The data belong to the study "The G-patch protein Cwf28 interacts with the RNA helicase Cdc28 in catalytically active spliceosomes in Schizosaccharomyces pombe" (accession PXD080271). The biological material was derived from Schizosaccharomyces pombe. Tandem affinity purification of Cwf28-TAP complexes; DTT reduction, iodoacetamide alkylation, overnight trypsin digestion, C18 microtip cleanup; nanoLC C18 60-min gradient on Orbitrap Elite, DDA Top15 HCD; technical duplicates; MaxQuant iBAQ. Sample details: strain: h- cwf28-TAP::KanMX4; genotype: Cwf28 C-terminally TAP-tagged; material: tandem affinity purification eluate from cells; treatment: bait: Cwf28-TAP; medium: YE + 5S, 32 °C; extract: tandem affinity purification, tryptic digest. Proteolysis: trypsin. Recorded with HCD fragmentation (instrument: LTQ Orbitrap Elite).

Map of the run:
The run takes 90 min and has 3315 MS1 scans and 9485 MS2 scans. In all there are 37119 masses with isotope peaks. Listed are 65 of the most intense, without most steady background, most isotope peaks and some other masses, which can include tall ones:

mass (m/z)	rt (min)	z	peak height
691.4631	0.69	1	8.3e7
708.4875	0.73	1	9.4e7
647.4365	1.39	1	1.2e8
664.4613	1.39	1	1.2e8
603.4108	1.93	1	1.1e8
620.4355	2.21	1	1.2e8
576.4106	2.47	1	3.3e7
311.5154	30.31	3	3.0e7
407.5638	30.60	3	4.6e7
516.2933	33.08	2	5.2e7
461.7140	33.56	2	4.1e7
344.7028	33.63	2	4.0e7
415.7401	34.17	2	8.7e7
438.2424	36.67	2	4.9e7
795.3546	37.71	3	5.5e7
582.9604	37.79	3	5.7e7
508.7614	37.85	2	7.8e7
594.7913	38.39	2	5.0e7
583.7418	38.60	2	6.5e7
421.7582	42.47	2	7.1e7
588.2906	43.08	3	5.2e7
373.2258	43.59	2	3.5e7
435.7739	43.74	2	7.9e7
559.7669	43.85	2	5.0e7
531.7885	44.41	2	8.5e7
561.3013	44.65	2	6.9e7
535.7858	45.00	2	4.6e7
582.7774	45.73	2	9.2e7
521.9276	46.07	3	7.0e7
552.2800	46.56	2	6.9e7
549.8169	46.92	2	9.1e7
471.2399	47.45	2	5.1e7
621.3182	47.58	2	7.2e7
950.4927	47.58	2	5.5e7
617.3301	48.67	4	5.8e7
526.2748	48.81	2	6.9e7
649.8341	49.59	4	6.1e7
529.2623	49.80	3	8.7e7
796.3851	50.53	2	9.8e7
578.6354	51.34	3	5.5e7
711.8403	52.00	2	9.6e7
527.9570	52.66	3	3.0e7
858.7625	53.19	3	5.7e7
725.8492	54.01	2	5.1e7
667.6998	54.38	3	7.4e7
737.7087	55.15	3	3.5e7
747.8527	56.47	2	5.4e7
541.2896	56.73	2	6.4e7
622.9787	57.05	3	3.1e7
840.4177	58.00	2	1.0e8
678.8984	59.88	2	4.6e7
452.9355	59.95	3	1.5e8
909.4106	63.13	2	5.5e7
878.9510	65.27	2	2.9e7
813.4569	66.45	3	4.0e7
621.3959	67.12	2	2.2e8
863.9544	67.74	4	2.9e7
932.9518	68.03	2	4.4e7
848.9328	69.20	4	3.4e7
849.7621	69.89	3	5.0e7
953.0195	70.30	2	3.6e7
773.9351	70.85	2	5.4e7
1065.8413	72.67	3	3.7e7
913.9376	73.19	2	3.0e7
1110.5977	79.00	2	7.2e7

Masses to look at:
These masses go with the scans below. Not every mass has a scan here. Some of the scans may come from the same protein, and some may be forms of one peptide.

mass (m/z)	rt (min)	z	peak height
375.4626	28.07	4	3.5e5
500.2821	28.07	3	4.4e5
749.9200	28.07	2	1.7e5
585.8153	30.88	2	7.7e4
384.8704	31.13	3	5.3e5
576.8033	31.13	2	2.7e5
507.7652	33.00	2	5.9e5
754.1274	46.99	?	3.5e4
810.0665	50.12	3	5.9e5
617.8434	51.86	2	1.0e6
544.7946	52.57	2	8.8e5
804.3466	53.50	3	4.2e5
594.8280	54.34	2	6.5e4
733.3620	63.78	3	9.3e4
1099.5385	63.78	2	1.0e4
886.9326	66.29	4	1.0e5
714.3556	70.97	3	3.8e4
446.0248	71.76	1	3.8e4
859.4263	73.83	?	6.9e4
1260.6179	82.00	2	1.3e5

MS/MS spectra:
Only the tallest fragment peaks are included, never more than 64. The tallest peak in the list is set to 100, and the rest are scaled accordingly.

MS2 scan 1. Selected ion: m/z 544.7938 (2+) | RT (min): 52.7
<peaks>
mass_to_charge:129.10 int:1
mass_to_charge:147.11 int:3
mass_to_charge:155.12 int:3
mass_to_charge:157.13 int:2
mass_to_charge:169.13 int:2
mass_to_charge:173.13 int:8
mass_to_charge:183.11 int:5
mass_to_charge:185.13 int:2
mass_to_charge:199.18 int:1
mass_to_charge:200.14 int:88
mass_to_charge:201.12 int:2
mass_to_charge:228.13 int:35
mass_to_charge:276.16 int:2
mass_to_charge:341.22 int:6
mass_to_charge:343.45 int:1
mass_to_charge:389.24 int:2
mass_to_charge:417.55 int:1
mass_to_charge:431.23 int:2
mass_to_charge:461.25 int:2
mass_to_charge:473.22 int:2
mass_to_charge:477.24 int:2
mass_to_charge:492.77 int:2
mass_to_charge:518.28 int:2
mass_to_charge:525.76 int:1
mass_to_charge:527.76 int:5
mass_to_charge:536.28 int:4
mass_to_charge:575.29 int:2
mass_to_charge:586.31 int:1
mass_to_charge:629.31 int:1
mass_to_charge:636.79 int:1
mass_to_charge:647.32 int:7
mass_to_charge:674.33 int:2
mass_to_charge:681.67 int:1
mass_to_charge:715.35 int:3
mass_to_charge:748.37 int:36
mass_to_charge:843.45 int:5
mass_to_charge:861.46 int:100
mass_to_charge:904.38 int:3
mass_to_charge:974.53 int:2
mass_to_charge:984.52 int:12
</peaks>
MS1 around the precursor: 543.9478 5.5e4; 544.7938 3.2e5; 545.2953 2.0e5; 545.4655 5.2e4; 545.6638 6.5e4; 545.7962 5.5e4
Candidates, best first:
* NILTEELEK: near certain
Protein: Peptidylprolyl isomerase cyp7 (cyp7, O42941)
Peaks accounted for:
m/z 129.10: y1-H2O
m/z 147.11: y1
m/z 200.14: a2
m/z 228.13: b2
m/z 276.16: y2
m/z 341.22: b3
m/z 389.24: y3
m/z 431.23: y7++
m/z 473.22: int. LTEE
m/z 518.28: y4
m/z 536.28: precursor-NH3++
m/z 629.31: y5-H2O
m/z 647.32: y5
m/z 748.37: y6
m/z 843.45: y7-H2O
m/z 861.46: y7

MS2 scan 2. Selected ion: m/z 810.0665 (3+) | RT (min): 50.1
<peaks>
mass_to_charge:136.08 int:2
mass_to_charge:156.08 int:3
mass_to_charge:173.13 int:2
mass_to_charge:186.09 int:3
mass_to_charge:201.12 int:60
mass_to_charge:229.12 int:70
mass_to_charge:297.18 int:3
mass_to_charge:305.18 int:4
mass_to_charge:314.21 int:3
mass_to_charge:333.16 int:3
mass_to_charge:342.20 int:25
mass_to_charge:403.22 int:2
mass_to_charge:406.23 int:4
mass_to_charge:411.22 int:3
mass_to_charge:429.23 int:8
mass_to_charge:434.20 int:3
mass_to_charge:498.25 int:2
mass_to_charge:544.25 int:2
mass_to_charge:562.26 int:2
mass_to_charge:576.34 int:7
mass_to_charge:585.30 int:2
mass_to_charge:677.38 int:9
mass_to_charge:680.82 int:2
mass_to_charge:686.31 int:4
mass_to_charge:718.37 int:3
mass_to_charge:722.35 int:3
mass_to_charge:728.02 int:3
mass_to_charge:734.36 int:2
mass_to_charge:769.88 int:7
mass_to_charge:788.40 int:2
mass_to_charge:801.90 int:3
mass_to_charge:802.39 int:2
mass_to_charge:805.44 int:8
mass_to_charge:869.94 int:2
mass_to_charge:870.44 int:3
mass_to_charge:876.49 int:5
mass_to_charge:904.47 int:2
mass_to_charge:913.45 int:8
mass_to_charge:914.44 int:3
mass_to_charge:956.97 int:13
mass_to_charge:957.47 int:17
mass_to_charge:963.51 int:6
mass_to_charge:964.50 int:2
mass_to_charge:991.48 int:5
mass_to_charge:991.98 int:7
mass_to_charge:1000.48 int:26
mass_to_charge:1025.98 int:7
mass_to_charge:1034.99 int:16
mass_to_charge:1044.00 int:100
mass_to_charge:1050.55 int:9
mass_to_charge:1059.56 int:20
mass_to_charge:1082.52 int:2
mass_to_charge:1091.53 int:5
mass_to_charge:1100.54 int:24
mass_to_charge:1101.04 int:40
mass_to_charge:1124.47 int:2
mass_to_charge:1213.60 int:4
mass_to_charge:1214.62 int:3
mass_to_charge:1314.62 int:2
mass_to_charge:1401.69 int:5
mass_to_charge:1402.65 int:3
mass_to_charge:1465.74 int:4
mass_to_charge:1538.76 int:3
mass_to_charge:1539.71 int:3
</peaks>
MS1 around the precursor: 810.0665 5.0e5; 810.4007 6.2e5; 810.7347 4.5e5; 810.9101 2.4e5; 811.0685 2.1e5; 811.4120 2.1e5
Candidates, best first:
* DLISSSSSIHSTYSSAQTGLTSAK: near certain
Protein: Peptidylprolyl isomerase cyp7 (cyp7, O42941)
Peaks accounted for:
m/z 136.08: Imm-Y
m/z 201.12: a2
m/z 229.12: b2
m/z 305.18: y3
m/z 314.21: a3
m/z 342.20: b3
m/z 403.22: y8++
m/z 406.23: y4
m/z 411.22: b4-H2O
m/z 429.23: b4
m/z 498.25: b5-H2O
m/z 576.34: y6
m/z 677.38: y7
m/z 680.82: b13-H2O++
m/z 769.88: y15++
m/z 805.44: y8
m/z 869.94: y17++
m/z 870.44: y17++ 13C
m/z 876.49: y9
m/z 913.45: y18++
m/z 956.97: y19++
m/z 957.47: y19++ 13C
m/z 963.51: y10
m/z 991.48: y20-H2O++
m/z 991.98: y20-NH3++
m/z 1000.48: y20++
m/z 1034.99: y21-H2O++
m/z 1044.00: y21++
m/z 1050.55: y11
m/z 1091.53: y22-H2O++
m/z 1100.54: y22++
m/z 1101.04: y22++ 13C
m/z 1213.60: y12
m/z 1401.69: y14
m/z 1538.76: y15

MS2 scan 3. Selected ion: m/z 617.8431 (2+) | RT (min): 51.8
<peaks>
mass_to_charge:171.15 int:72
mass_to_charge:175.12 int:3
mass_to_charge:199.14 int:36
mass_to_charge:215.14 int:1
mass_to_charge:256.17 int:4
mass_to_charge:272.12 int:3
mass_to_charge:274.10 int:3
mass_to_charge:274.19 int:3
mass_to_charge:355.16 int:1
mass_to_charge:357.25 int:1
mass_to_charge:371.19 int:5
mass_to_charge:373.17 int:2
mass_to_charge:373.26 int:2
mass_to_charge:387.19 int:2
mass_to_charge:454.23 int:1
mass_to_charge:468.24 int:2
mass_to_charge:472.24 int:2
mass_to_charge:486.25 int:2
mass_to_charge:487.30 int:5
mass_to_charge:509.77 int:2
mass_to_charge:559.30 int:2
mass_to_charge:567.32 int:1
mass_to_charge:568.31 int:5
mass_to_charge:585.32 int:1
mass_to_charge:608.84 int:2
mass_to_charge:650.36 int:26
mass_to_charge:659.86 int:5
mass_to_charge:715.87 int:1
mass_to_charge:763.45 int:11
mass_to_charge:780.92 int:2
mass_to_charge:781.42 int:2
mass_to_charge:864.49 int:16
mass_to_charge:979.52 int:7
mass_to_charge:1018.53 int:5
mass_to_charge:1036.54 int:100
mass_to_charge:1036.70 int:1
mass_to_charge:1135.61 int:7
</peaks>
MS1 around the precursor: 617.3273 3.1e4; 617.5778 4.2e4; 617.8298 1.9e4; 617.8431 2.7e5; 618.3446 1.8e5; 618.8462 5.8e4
Candidates, best first:
* VVGDTIYNVVR: near certain
Protein: Peptidylprolyl isomerase cyp7 (cyp7, O42941)
Peaks accounted for:
m/z 171.15: a2
m/z 175.12: y1
m/z 199.14: b2
m/z 215.14: int. TI
m/z 256.17: b3
m/z 272.12: int. VGD
m/z 274.10: int. GDT
m/z 274.19: y2
m/z 371.19: b4
m/z 373.17: int. VGDT
m/z 373.26: y3
m/z 387.19: int. GDTI
m/z 454.23: b5-H2O
m/z 472.24: b5
m/z 487.30: y4
m/z 509.77: y9-H2O++
m/z 559.30: y10-H2O++
m/z 567.32: b6-H2O
m/z 568.31: y10++
m/z 585.32: b6
m/z 608.84: precursor-H2O++
m/z 650.36: y5
m/z 763.45: y6
m/z 864.49: y7
m/z 979.52: y8
m/z 1018.53: y9-H2O
m/z 1036.54: y9
m/z 1135.61: y10

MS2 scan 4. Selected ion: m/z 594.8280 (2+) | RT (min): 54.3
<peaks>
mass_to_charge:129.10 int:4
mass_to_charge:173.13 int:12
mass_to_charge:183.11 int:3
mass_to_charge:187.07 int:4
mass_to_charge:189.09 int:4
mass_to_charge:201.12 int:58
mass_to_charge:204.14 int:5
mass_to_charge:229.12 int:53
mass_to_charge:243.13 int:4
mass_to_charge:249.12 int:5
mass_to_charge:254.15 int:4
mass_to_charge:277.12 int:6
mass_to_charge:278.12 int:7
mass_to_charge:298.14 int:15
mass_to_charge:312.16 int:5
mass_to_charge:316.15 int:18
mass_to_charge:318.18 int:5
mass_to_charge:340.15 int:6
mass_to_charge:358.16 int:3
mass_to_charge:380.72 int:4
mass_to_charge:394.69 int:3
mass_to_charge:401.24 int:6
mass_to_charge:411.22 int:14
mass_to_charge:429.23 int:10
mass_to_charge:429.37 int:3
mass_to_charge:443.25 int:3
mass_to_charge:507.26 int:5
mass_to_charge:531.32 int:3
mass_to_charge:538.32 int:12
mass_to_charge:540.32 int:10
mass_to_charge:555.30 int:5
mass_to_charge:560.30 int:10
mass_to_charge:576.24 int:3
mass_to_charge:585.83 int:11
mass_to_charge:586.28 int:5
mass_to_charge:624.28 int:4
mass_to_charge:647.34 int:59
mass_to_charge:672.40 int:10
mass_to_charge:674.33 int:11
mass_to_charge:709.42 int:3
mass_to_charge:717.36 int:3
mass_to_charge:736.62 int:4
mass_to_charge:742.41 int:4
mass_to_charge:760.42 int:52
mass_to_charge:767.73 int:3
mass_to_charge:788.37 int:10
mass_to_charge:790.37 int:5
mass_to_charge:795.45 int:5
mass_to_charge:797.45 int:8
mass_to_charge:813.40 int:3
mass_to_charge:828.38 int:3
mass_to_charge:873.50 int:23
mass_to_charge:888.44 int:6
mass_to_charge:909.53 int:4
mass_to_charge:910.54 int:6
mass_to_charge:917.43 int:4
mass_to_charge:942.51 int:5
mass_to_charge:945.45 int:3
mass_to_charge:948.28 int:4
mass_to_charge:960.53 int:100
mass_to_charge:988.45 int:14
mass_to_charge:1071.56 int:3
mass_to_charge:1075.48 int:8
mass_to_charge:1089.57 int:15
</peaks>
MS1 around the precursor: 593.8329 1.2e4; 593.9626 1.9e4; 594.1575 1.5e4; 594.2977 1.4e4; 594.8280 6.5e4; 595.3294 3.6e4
Candidates, best first:
* VESLISELNGK: near certain
Protein: Large ribosomal subunit protein P2B (rpp202, P17478)
Peaks accounted for:
m/z 129.10: y1-H2O
m/z 201.12: a2
m/z 204.14: y2
m/z 229.12: b2
m/z 243.13: int. EL
m/z 298.14: b3-H2O
m/z 316.15: b3
m/z 318.18: y3
m/z 401.24: a4
m/z 411.22: b4-H2O
m/z 429.23: b4
m/z 443.25: int. ESLI
m/z 560.30: y5
m/z 647.34: y6
m/z 742.41: y7-H2O
m/z 760.42: y7
m/z 873.50: y8
m/z 960.53: y9
m/z 1071.56: y10-H2O
m/z 1089.57: y10

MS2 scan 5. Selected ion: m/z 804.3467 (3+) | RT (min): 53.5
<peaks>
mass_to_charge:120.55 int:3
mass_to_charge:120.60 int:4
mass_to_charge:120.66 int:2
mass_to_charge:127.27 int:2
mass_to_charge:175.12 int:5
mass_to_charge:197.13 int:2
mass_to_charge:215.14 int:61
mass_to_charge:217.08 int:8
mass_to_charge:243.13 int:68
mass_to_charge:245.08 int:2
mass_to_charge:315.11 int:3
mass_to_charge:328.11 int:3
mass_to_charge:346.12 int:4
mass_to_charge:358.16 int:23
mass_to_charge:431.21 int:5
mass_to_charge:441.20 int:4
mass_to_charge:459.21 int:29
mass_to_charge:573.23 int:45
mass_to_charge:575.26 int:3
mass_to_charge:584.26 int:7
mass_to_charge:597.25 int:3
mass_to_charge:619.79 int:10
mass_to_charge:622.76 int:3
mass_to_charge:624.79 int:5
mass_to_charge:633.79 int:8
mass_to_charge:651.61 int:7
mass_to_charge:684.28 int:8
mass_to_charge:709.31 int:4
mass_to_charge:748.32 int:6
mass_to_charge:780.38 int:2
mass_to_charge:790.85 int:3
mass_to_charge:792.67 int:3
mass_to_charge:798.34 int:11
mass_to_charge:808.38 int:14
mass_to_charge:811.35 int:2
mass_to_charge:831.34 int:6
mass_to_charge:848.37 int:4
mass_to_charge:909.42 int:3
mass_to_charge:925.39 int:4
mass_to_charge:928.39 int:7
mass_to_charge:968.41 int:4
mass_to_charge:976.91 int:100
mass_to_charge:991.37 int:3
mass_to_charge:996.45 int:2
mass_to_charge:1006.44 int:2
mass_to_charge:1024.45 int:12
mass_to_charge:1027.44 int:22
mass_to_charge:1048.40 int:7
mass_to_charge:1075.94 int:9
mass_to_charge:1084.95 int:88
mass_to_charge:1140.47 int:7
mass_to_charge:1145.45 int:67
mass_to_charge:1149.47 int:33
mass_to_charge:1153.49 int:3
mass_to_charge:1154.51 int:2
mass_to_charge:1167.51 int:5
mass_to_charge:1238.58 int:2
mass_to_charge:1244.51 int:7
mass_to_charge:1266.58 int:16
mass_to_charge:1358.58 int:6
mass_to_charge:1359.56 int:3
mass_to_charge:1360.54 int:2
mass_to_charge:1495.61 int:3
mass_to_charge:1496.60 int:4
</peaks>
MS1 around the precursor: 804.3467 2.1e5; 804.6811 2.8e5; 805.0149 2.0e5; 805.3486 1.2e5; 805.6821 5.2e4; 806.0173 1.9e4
Candidates, best first:
* IEDTPC(cam)SLHNVPGC(cam)FSC(cam)FDR: near certain
Protein: Peptidylprolyl isomerase cyp7 (cyp7, O42941)
Peaks accounted for:
m/z 175.12: y1
m/z 197.13: int. VP
m/z 215.14: a2
m/z 217.08: int. DT
m/z 243.13: b2
m/z 245.08: int. ED
m/z 315.11: int. PGC(cam)
m/z 328.11: int. EDT-H2O
m/z 346.12: int. EDT
m/z 358.16: b3
m/z 431.21: a4
m/z 441.20: b4-H2O
m/z 459.21: b4
m/z 573.23: y9++
m/z 575.26: b10-H2O++
m/z 584.26: b10++
m/z 597.25: y4
m/z 622.76: y10++
m/z 624.79: b11-H2O++
m/z 633.79: b11++
m/z 684.28: y5
m/z 709.31: int. PC(cam)SLHN
m/z 748.32: y12++
m/z 790.85: b14++
m/z 798.34: precursor-H2O+++
m/z 831.34: y6
m/z 848.37: y14++
m/z 928.39: y15++
m/z 968.41: y16-NH3++
m/z 976.91: y16++
m/z 991.37: y7
m/z 1027.44: y17++
m/z 1048.40: y8
m/z 1075.94: y18-H2O++
m/z 1084.95: y18++
m/z 1140.47: y19-H2O++
m/z 1145.45: y9
m/z 1149.47: y19++
m/z 1167.51: b10
m/z 1238.58: a11
m/z 1244.51: y10
m/z 1266.58: b11
m/z 1495.61: y12
m/z 1496.60: y12 13C

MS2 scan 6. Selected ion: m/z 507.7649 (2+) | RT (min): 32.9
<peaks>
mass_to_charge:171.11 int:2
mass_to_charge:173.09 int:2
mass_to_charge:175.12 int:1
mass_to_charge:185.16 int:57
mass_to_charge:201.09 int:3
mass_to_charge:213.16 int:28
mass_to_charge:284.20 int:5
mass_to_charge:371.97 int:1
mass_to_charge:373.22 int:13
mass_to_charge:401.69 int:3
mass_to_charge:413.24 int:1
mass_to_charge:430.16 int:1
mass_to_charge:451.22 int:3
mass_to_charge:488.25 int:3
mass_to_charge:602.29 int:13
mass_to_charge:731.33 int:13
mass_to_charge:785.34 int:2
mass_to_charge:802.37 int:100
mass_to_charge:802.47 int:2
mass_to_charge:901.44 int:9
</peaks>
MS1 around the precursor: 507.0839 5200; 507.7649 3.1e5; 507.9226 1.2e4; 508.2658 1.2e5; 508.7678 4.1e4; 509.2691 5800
Candidates, best first:
* LVAENDPTR: near certain
Protein: Peptidylprolyl isomerase cyp7 (cyp7, O42941)
Peaks accounted for:
m/z 171.11: int. VA
m/z 173.09: int. AE-CO
m/z 175.12: y1
m/z 185.16: a2
m/z 201.09: int. AE
m/z 213.16: b2
m/z 284.20: b3
m/z 373.22: y3
m/z 401.69: y7++
m/z 413.24: b4
m/z 430.16: int. AEND
m/z 451.22: y8++
m/z 488.25: y4
m/z 602.29: y5
m/z 731.33: y6
m/z 785.34: y7-NH3
m/z 802.37: y7
m/z 901.44: y8

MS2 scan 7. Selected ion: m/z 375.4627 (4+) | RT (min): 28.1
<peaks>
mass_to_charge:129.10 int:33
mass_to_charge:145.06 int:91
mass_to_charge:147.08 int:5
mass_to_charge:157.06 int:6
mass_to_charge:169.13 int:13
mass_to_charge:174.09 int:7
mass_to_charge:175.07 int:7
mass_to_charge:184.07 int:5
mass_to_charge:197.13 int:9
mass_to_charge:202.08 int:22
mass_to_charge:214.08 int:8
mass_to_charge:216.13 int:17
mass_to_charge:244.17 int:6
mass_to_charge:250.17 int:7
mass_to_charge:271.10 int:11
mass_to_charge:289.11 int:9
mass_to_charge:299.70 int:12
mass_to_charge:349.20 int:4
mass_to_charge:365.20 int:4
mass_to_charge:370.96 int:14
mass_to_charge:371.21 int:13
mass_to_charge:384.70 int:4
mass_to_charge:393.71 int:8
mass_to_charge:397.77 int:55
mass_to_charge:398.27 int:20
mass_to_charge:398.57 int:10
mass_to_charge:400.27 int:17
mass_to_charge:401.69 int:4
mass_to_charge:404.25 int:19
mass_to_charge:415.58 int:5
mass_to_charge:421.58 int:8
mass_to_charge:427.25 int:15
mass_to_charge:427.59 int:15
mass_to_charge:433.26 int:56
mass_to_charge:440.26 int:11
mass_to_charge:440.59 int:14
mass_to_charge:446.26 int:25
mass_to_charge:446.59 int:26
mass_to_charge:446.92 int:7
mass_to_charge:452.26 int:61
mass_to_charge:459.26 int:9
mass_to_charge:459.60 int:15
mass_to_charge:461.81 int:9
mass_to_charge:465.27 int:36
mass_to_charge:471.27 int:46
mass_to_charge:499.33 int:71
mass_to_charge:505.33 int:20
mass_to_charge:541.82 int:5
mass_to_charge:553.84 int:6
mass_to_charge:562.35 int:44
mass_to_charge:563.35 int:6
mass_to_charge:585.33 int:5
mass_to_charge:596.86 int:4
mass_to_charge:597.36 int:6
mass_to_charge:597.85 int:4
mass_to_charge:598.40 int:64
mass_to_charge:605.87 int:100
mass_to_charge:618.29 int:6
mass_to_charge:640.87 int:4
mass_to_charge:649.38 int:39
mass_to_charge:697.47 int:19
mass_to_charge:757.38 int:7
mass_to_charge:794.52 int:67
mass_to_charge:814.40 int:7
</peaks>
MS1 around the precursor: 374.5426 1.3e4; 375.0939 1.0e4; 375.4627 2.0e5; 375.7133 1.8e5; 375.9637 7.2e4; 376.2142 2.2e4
Candidates, best first:
* SGGSSNSKPVVVRPK: near certain
Protein: Peptidylprolyl isomerase cyp7 (cyp7, O42941)
Peaks accounted for:
m/z 129.10: y1-H2O
m/z 145.06: b2
m/z 147.08: int. SS-CO
m/z 157.06: int. SS-H2O
m/z 169.13: int. PV-CO
m/z 174.09: a3
m/z 175.07: int. SS
m/z 184.07: b3-H2O
m/z 197.13: int. PV
m/z 202.08: b3
m/z 216.13: int. SK
m/z 244.17: y2
m/z 250.17: y4++
m/z 271.10: b4-H2O
m/z 289.11: b4
m/z 299.70: y5++
m/z 370.96: precursor-H2O++++
m/z 371.21: precursor-NH3++++
m/z 397.77: y7++
m/z 400.27: y3
m/z 401.69: b9++
m/z 404.25: y11+++
m/z 433.26: y12+++
m/z 452.26: y13+++
m/z 461.81: y8++
m/z 471.27: y14+++
m/z 499.33: y4
m/z 505.33: y9++
m/z 553.84: y10-NH3++
m/z 562.35: y10++
m/z 596.86: y11-H2O++
m/z 597.36: y11-H2O++ 13C
m/z 598.40: y5
m/z 605.87: y11++
m/z 640.87: y12-NH3++
m/z 649.38: y12++
m/z 697.47: y6
m/z 794.52: y7

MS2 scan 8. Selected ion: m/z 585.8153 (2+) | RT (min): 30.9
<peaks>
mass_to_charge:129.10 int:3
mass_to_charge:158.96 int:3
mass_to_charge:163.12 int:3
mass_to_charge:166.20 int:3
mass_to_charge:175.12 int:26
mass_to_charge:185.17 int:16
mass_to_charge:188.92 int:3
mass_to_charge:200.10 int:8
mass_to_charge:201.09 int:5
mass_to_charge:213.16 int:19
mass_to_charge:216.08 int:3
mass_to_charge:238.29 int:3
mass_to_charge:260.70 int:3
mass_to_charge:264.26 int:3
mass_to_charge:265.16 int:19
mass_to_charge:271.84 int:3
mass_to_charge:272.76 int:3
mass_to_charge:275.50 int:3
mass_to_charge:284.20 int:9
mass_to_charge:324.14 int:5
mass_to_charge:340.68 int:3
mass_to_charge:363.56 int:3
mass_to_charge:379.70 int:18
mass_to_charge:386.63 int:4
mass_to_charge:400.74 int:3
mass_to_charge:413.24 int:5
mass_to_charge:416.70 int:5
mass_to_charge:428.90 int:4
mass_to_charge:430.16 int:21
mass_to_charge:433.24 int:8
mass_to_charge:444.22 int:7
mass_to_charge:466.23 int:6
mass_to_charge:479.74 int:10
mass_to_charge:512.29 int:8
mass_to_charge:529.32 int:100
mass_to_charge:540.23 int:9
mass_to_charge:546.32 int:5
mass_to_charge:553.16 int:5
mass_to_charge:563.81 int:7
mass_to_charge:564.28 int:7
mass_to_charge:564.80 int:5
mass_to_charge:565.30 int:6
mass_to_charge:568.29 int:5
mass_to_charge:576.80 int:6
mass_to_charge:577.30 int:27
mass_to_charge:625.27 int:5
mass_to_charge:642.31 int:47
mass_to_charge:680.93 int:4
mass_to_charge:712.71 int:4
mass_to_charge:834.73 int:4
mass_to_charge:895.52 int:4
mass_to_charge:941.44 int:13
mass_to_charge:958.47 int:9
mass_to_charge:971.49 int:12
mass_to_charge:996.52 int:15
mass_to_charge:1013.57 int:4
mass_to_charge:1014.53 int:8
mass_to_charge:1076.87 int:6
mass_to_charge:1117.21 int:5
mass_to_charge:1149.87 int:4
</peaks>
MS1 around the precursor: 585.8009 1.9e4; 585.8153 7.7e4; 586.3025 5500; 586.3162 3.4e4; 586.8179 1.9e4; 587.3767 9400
Relative to scan 6, the neutral mass is about 156.10 Da heavier. Shared peaks include scan 6's b2, b3, b4 and y1. Moved by the same mass, divided by the ion's charge: that scan's y3 to 529.32 (y4 here), y7 to 958.47 (y8 here), y7++ to 479.74 (y8++ here).
Candidates, best first:
* LVAENDPTRR: near certain
Protein: Peptidylprolyl isomerase cyp7 (cyp7, O42941)
Peaks accounted for:
m/z 175.12: y1
m/z 185.17: a2
m/z 201.09: int. AE
m/z 213.16: b2
m/z 284.20: b3
m/z 379.70: y6++
m/z 413.24: b4
m/z 430.16: int. AEND
m/z 444.22: y7++
m/z 479.74: y8++
m/z 512.29: y4-NH3
m/z 529.32: y4
m/z 577.30: precursor-NH3++
m/z 642.31: b6
m/z 941.44: y8-NH3
m/z 958.47: y8
m/z 996.52: b9

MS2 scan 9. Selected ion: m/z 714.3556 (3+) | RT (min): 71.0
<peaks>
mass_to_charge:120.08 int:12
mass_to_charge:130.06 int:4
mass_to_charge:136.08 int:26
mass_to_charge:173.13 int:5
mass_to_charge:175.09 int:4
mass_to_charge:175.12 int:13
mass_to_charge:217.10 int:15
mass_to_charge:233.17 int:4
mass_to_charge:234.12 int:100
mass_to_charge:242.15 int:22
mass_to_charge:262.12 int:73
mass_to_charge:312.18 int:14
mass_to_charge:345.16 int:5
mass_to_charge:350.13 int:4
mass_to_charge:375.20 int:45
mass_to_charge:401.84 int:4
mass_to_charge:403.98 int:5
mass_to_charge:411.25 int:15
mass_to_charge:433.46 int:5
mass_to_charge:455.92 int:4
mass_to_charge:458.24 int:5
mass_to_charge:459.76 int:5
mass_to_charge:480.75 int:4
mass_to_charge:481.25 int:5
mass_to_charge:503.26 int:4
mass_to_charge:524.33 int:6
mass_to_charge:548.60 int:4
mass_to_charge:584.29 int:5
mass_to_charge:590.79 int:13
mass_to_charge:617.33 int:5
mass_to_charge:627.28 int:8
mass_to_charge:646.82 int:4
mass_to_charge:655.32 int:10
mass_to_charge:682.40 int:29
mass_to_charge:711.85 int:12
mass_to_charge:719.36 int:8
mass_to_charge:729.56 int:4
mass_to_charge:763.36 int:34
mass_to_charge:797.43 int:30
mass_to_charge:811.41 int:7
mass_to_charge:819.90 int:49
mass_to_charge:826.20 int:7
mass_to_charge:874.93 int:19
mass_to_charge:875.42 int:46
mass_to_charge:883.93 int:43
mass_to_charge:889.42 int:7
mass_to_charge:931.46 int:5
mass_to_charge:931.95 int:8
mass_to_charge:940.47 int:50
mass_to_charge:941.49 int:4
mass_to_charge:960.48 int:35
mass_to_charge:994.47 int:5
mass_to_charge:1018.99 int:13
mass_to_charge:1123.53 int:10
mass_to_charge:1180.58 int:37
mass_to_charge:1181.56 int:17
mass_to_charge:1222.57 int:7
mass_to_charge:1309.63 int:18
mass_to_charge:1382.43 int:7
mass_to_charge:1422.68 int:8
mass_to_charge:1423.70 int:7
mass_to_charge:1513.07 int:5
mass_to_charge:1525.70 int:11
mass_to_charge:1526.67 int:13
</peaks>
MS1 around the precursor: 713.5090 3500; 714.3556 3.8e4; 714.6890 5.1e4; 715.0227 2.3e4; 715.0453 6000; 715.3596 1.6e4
Candidates, best first:
* NFIQLCLEGYYDGTIVHR: near certain
Protein: Peptidylprolyl isomerase cyp7 (cyp7, O42941)
Peaks accounted for:
m/z 120.08: Imm-F
m/z 136.08: Imm-Y
m/z 175.12: y1
m/z 217.10: int. LC
m/z 234.12: a2
m/z 242.15: int. IQ
m/z 262.12: b2
m/z 312.18: y2
m/z 345.16: int. QLC
m/z 350.13: int. EGY
m/z 375.20: b3
m/z 411.25: y3
m/z 458.24: int. IQLC
m/z 480.75: y8++
m/z 481.25: y8++ 13C
m/z 503.26: b4
m/z 524.33: y4
m/z 590.79: y10++
m/z 655.32: y11++
m/z 682.40: y6
m/z 711.85: y12++
m/z 719.36: b6
m/z 763.36: y13++
m/z 797.43: y7
m/z 819.90: y14++
m/z 874.93: y15-H2O++
m/z 875.42: y15-NH3++
m/z 883.93: y15++
m/z 931.46: y16-H2O++
m/z 931.95: y16-NH3++
m/z 940.47: y16++
m/z 960.48: y8
m/z 1180.58: y10
m/z 1181.56: b10
m/z 1309.63: y11
m/z 1422.68: y12
m/z 1525.70: y13

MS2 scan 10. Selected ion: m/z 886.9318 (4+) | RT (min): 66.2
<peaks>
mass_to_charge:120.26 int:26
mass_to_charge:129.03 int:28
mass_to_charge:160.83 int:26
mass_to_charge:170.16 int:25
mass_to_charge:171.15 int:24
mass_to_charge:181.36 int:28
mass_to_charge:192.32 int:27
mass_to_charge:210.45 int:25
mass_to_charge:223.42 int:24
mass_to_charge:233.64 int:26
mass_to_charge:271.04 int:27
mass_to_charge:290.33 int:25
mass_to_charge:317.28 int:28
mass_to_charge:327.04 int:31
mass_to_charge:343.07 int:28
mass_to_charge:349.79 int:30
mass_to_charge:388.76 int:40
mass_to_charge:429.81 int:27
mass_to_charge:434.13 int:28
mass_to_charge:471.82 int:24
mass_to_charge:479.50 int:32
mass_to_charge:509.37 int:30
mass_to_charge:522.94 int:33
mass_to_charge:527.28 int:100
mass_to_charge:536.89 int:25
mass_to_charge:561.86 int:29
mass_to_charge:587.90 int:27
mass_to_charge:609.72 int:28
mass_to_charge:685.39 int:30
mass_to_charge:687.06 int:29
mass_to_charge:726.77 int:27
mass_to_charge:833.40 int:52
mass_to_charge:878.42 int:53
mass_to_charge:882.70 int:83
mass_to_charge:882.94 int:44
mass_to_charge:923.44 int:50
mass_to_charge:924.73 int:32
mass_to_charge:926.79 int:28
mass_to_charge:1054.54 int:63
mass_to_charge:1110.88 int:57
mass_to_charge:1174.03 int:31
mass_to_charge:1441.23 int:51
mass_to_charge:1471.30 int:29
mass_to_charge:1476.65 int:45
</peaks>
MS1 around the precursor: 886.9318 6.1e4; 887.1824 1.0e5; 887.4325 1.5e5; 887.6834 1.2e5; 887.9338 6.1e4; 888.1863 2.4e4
Candidates, best first:
* VVPEFLIQGGDPTGTGMGGESIYGEPFAVETHPR: toss-up
Protein: Peptidylprolyl isomerase cyp7 (cyp7, O42941), if the peptide is right
Peaks accounted for:
m/z 171.15: a2
m/z 527.28: y9++
m/z 685.39: b6
m/z 923.44: y17++

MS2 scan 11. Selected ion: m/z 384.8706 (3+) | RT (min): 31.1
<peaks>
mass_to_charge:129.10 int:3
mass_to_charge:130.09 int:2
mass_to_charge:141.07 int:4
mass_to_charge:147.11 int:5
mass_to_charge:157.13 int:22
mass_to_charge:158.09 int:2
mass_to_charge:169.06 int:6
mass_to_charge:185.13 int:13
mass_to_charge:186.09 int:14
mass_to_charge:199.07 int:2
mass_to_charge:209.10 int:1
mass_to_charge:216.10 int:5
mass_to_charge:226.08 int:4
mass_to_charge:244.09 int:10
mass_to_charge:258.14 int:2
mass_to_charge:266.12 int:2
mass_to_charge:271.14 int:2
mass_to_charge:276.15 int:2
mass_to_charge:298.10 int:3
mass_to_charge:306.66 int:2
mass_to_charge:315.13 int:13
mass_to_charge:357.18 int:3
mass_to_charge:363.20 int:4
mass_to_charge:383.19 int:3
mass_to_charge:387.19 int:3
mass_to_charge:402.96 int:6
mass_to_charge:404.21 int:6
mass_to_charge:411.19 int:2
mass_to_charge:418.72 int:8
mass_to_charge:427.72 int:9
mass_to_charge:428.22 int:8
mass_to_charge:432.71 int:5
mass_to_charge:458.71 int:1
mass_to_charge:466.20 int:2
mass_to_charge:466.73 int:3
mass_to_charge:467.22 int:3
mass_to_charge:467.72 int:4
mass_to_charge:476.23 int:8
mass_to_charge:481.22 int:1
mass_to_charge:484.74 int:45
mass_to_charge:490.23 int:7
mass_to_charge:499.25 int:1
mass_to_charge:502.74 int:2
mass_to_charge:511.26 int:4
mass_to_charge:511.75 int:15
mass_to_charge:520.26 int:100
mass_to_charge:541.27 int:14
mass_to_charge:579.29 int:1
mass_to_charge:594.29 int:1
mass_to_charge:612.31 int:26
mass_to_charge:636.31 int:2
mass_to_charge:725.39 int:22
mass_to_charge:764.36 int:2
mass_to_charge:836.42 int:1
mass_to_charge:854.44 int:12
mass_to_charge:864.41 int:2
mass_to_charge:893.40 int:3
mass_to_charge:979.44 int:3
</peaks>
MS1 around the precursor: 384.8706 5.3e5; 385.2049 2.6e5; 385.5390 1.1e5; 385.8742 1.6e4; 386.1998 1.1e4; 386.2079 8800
Candidates, best first:
* IANELAHQEK: near certain
Protein: Peptidylprolyl isomerase cyp7 (cyp7, O42941)
Peaks accounted for:
m/z 129.10: y1-H2O
m/z 130.09: y1-NH3
m/z 147.11: y1
m/z 157.13: a2
m/z 158.09: int. AN-CO
m/z 185.13: b2
m/z 186.09: int. AN
m/z 209.10: int. AH
m/z 216.10: int. NE-CO
m/z 226.08: int. NE-H2O
m/z 244.09: int. NE
m/z 258.14: y2-H2O
m/z 266.12: int. HQ
m/z 271.14: y4++
m/z 276.15: y2
m/z 306.66: y5++
m/z 315.13: int. ANE
m/z 357.18: int. NEL
m/z 363.20: y6++
m/z 387.19: y3-NH3
m/z 404.21: y3
m/z 411.19: b4-NH3
m/z 418.72: y7-H2O++
m/z 427.72: y7++
m/z 428.22: b4
m/z 466.20: int. AHQE
m/z 476.23: y8-NH3++
m/z 484.74: y8++
m/z 511.26: y9-H2O++
m/z 511.75: y9-NH3++
m/z 520.26: y9++
m/z 541.27: y4
m/z 594.29: y5-H2O
m/z 612.31: y5
m/z 725.39: y6
m/z 854.44: y7

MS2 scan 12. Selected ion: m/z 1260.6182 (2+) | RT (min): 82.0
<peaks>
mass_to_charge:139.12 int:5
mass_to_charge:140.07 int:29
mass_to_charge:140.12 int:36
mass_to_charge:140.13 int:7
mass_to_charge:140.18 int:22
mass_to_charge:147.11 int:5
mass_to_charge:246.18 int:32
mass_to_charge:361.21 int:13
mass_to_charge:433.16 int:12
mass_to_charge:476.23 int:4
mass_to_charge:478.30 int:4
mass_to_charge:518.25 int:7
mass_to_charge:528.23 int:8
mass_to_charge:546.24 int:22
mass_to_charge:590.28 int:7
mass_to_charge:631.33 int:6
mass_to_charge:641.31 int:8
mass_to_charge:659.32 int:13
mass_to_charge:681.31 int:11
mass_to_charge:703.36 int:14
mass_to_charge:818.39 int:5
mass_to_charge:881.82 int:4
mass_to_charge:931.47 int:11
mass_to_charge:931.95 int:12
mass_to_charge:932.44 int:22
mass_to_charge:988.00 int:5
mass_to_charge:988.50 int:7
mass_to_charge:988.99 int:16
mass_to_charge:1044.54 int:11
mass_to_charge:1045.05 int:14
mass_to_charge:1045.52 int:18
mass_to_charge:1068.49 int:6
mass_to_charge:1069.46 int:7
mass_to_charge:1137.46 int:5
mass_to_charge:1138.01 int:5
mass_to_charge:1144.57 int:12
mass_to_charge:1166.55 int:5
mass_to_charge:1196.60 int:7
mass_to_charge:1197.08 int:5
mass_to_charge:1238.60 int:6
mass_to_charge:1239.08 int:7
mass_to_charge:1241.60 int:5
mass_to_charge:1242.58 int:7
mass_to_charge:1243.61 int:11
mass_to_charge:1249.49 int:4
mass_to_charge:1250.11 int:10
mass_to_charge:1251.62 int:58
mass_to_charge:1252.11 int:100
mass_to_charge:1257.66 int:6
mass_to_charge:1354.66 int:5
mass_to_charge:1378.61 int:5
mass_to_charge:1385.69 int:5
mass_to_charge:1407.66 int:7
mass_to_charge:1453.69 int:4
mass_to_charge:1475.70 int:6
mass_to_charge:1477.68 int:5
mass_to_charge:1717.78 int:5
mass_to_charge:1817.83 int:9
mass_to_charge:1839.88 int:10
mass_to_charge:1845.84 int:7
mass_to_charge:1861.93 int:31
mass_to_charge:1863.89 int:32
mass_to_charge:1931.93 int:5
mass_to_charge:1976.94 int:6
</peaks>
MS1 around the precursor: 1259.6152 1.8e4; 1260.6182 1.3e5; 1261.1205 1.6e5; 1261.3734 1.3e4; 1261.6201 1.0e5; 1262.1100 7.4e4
Candidates, best first: unidentified

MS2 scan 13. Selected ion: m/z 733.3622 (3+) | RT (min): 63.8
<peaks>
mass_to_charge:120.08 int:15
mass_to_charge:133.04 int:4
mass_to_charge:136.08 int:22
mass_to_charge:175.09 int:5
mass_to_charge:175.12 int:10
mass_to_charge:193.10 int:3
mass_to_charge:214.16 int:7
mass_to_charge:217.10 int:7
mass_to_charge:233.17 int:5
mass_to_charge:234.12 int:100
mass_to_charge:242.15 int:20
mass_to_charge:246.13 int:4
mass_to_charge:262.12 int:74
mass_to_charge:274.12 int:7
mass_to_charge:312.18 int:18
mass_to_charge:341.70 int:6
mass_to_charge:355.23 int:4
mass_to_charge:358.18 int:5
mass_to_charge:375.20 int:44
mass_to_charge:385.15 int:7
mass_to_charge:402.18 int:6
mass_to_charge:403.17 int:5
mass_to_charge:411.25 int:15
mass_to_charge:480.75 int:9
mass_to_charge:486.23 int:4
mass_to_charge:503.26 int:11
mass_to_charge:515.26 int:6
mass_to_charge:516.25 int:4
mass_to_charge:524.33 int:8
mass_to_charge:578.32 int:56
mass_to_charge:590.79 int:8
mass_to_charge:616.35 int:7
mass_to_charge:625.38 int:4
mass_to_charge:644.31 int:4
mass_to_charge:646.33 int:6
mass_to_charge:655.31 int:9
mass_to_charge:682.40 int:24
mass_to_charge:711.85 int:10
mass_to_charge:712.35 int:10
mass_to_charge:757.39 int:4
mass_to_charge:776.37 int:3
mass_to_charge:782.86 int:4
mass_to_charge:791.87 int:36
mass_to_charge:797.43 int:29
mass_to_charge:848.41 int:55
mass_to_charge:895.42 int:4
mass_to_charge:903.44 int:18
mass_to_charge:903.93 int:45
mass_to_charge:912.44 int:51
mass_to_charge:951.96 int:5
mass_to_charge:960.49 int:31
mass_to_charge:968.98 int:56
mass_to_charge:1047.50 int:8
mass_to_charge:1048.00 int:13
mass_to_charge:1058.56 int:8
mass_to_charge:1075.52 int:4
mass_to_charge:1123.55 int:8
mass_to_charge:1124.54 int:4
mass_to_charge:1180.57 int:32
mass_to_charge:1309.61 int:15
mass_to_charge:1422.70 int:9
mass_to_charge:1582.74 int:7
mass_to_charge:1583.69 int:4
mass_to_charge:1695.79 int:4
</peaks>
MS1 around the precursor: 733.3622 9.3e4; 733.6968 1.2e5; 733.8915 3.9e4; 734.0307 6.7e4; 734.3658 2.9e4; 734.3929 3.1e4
Against scan 9, the neutral mass is about 57.02 Da heavier. The peaks in common include scan 9's y8, y8++, y10, y10++, y11, y11++, y12 and y12++. Moved by the same mass, divided by the ion's charge: that scan's b6 to 776.37, y13 to 1582.74, y13++ to 791.87, y14++ to 848.41, y15++ to 912.44.
Candidates, best first:
* NFIQLC(cam)LEGYYDGTIVHR: near certain
Protein: Peptidylprolyl isomerase cyp7 (cyp7, O42941)
Peaks accounted for:
m/z 120.08: Imm-F
m/z 133.04: Imm-C(cam)
m/z 136.08: Imm-Y
m/z 175.12: y1
m/z 214.16: int. IQ-CO
m/z 234.12: a2
m/z 242.15: int. IQ
m/z 246.13: int. LC(cam)-CO
m/z 262.12: b2
m/z 274.12: int. LC(cam)
m/z 312.18: y2
m/z 341.70: y6++
m/z 355.23: int. IQL
m/z 358.18: b3-NH3
m/z 375.20: b3
m/z 385.15: int. C(cam)LE-H2O
m/z 402.18: int. QLC(cam)
m/z 403.17: int. C(cam)LE
m/z 411.25: y3
m/z 480.75: y8++
m/z 486.23: b4-NH3
m/z 503.26: b4
m/z 515.26: int. IQLC(cam)
m/z 516.25: int. LC(cam)LE
m/z 524.33: y4
m/z 590.79: y10++
m/z 616.35: b5
m/z 625.38: y5
m/z 646.33: y16+++
m/z 655.31: y11++
m/z 682.40: y6
m/z 711.85: y12++
m/z 712.35: y12++ 13C
m/z 776.37: b6
m/z 782.86: y13-H2O++
m/z 791.87: y13++
m/z 797.43: y7
m/z 848.41: y14++
m/z 903.44: y15-H2O++
m/z 903.93: y15-NH3++
m/z 912.44: y15++
m/z 960.49: y8
m/z 968.98: y16++
m/z 1075.52: b9
m/z 1123.55: y9
m/z 1180.57: y10
m/z 1309.61: y11
m/z 1422.70: y12
m/z 1582.74: y13

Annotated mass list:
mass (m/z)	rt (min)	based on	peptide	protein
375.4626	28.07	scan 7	SGGSSNSKPVVVRPK	cyp7
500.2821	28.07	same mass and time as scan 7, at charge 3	SGGSSNSKPVVVRPK	cyp7
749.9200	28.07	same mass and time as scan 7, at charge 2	SGGSSNSKPVVVRPK	cyp7
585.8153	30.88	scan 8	LVAENDPTRR	cyp7
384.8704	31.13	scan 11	IANELAHQEK	cyp7
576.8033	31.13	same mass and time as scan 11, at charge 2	IANELAHQEK	cyp7
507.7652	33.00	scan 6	LVAENDPTR	cyp7
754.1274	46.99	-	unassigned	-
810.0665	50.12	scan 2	DLISSSSSIHSTYSSAQTGLTSAK	cyp7
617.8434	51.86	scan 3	VVGDTIYNVVR	cyp7
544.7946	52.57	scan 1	NILTEELEK	cyp7
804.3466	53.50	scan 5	IEDTPC(cam)SLHNVPGC(cam)FSC(cam)FDR	cyp7
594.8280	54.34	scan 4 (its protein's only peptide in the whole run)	VESLISELNGK	rpp202 (rests on one peptide)
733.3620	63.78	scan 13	NFIQLC(cam)LEGYYDGTIVHR	cyp7
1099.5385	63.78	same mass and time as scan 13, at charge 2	NFIQLC(cam)LEGYYDGTIVHR	cyp7
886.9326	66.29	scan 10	VVPEFLIQGGDPTGTGMGGESIYGEPFAVETHPR (uncertain)	cyp7, if the peptide is right
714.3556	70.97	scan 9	NFIQLCLEGYYDGTIVHR	cyp7
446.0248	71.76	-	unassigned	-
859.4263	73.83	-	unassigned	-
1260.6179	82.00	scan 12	unassigned	-

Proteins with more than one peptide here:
- Scans 1, 2, 3, 5, 6, 7, 8, 9, 11 and 13: 9 peptides of Peptidylprolyl isomerase cyp7 (cyp7, O42941). These scans cover residues 39-56, 133-143, 186-195, 247-270, 312-326, 329-337, 387-406 and 424-433 of its 463 residues. Scan 10 may belong here too.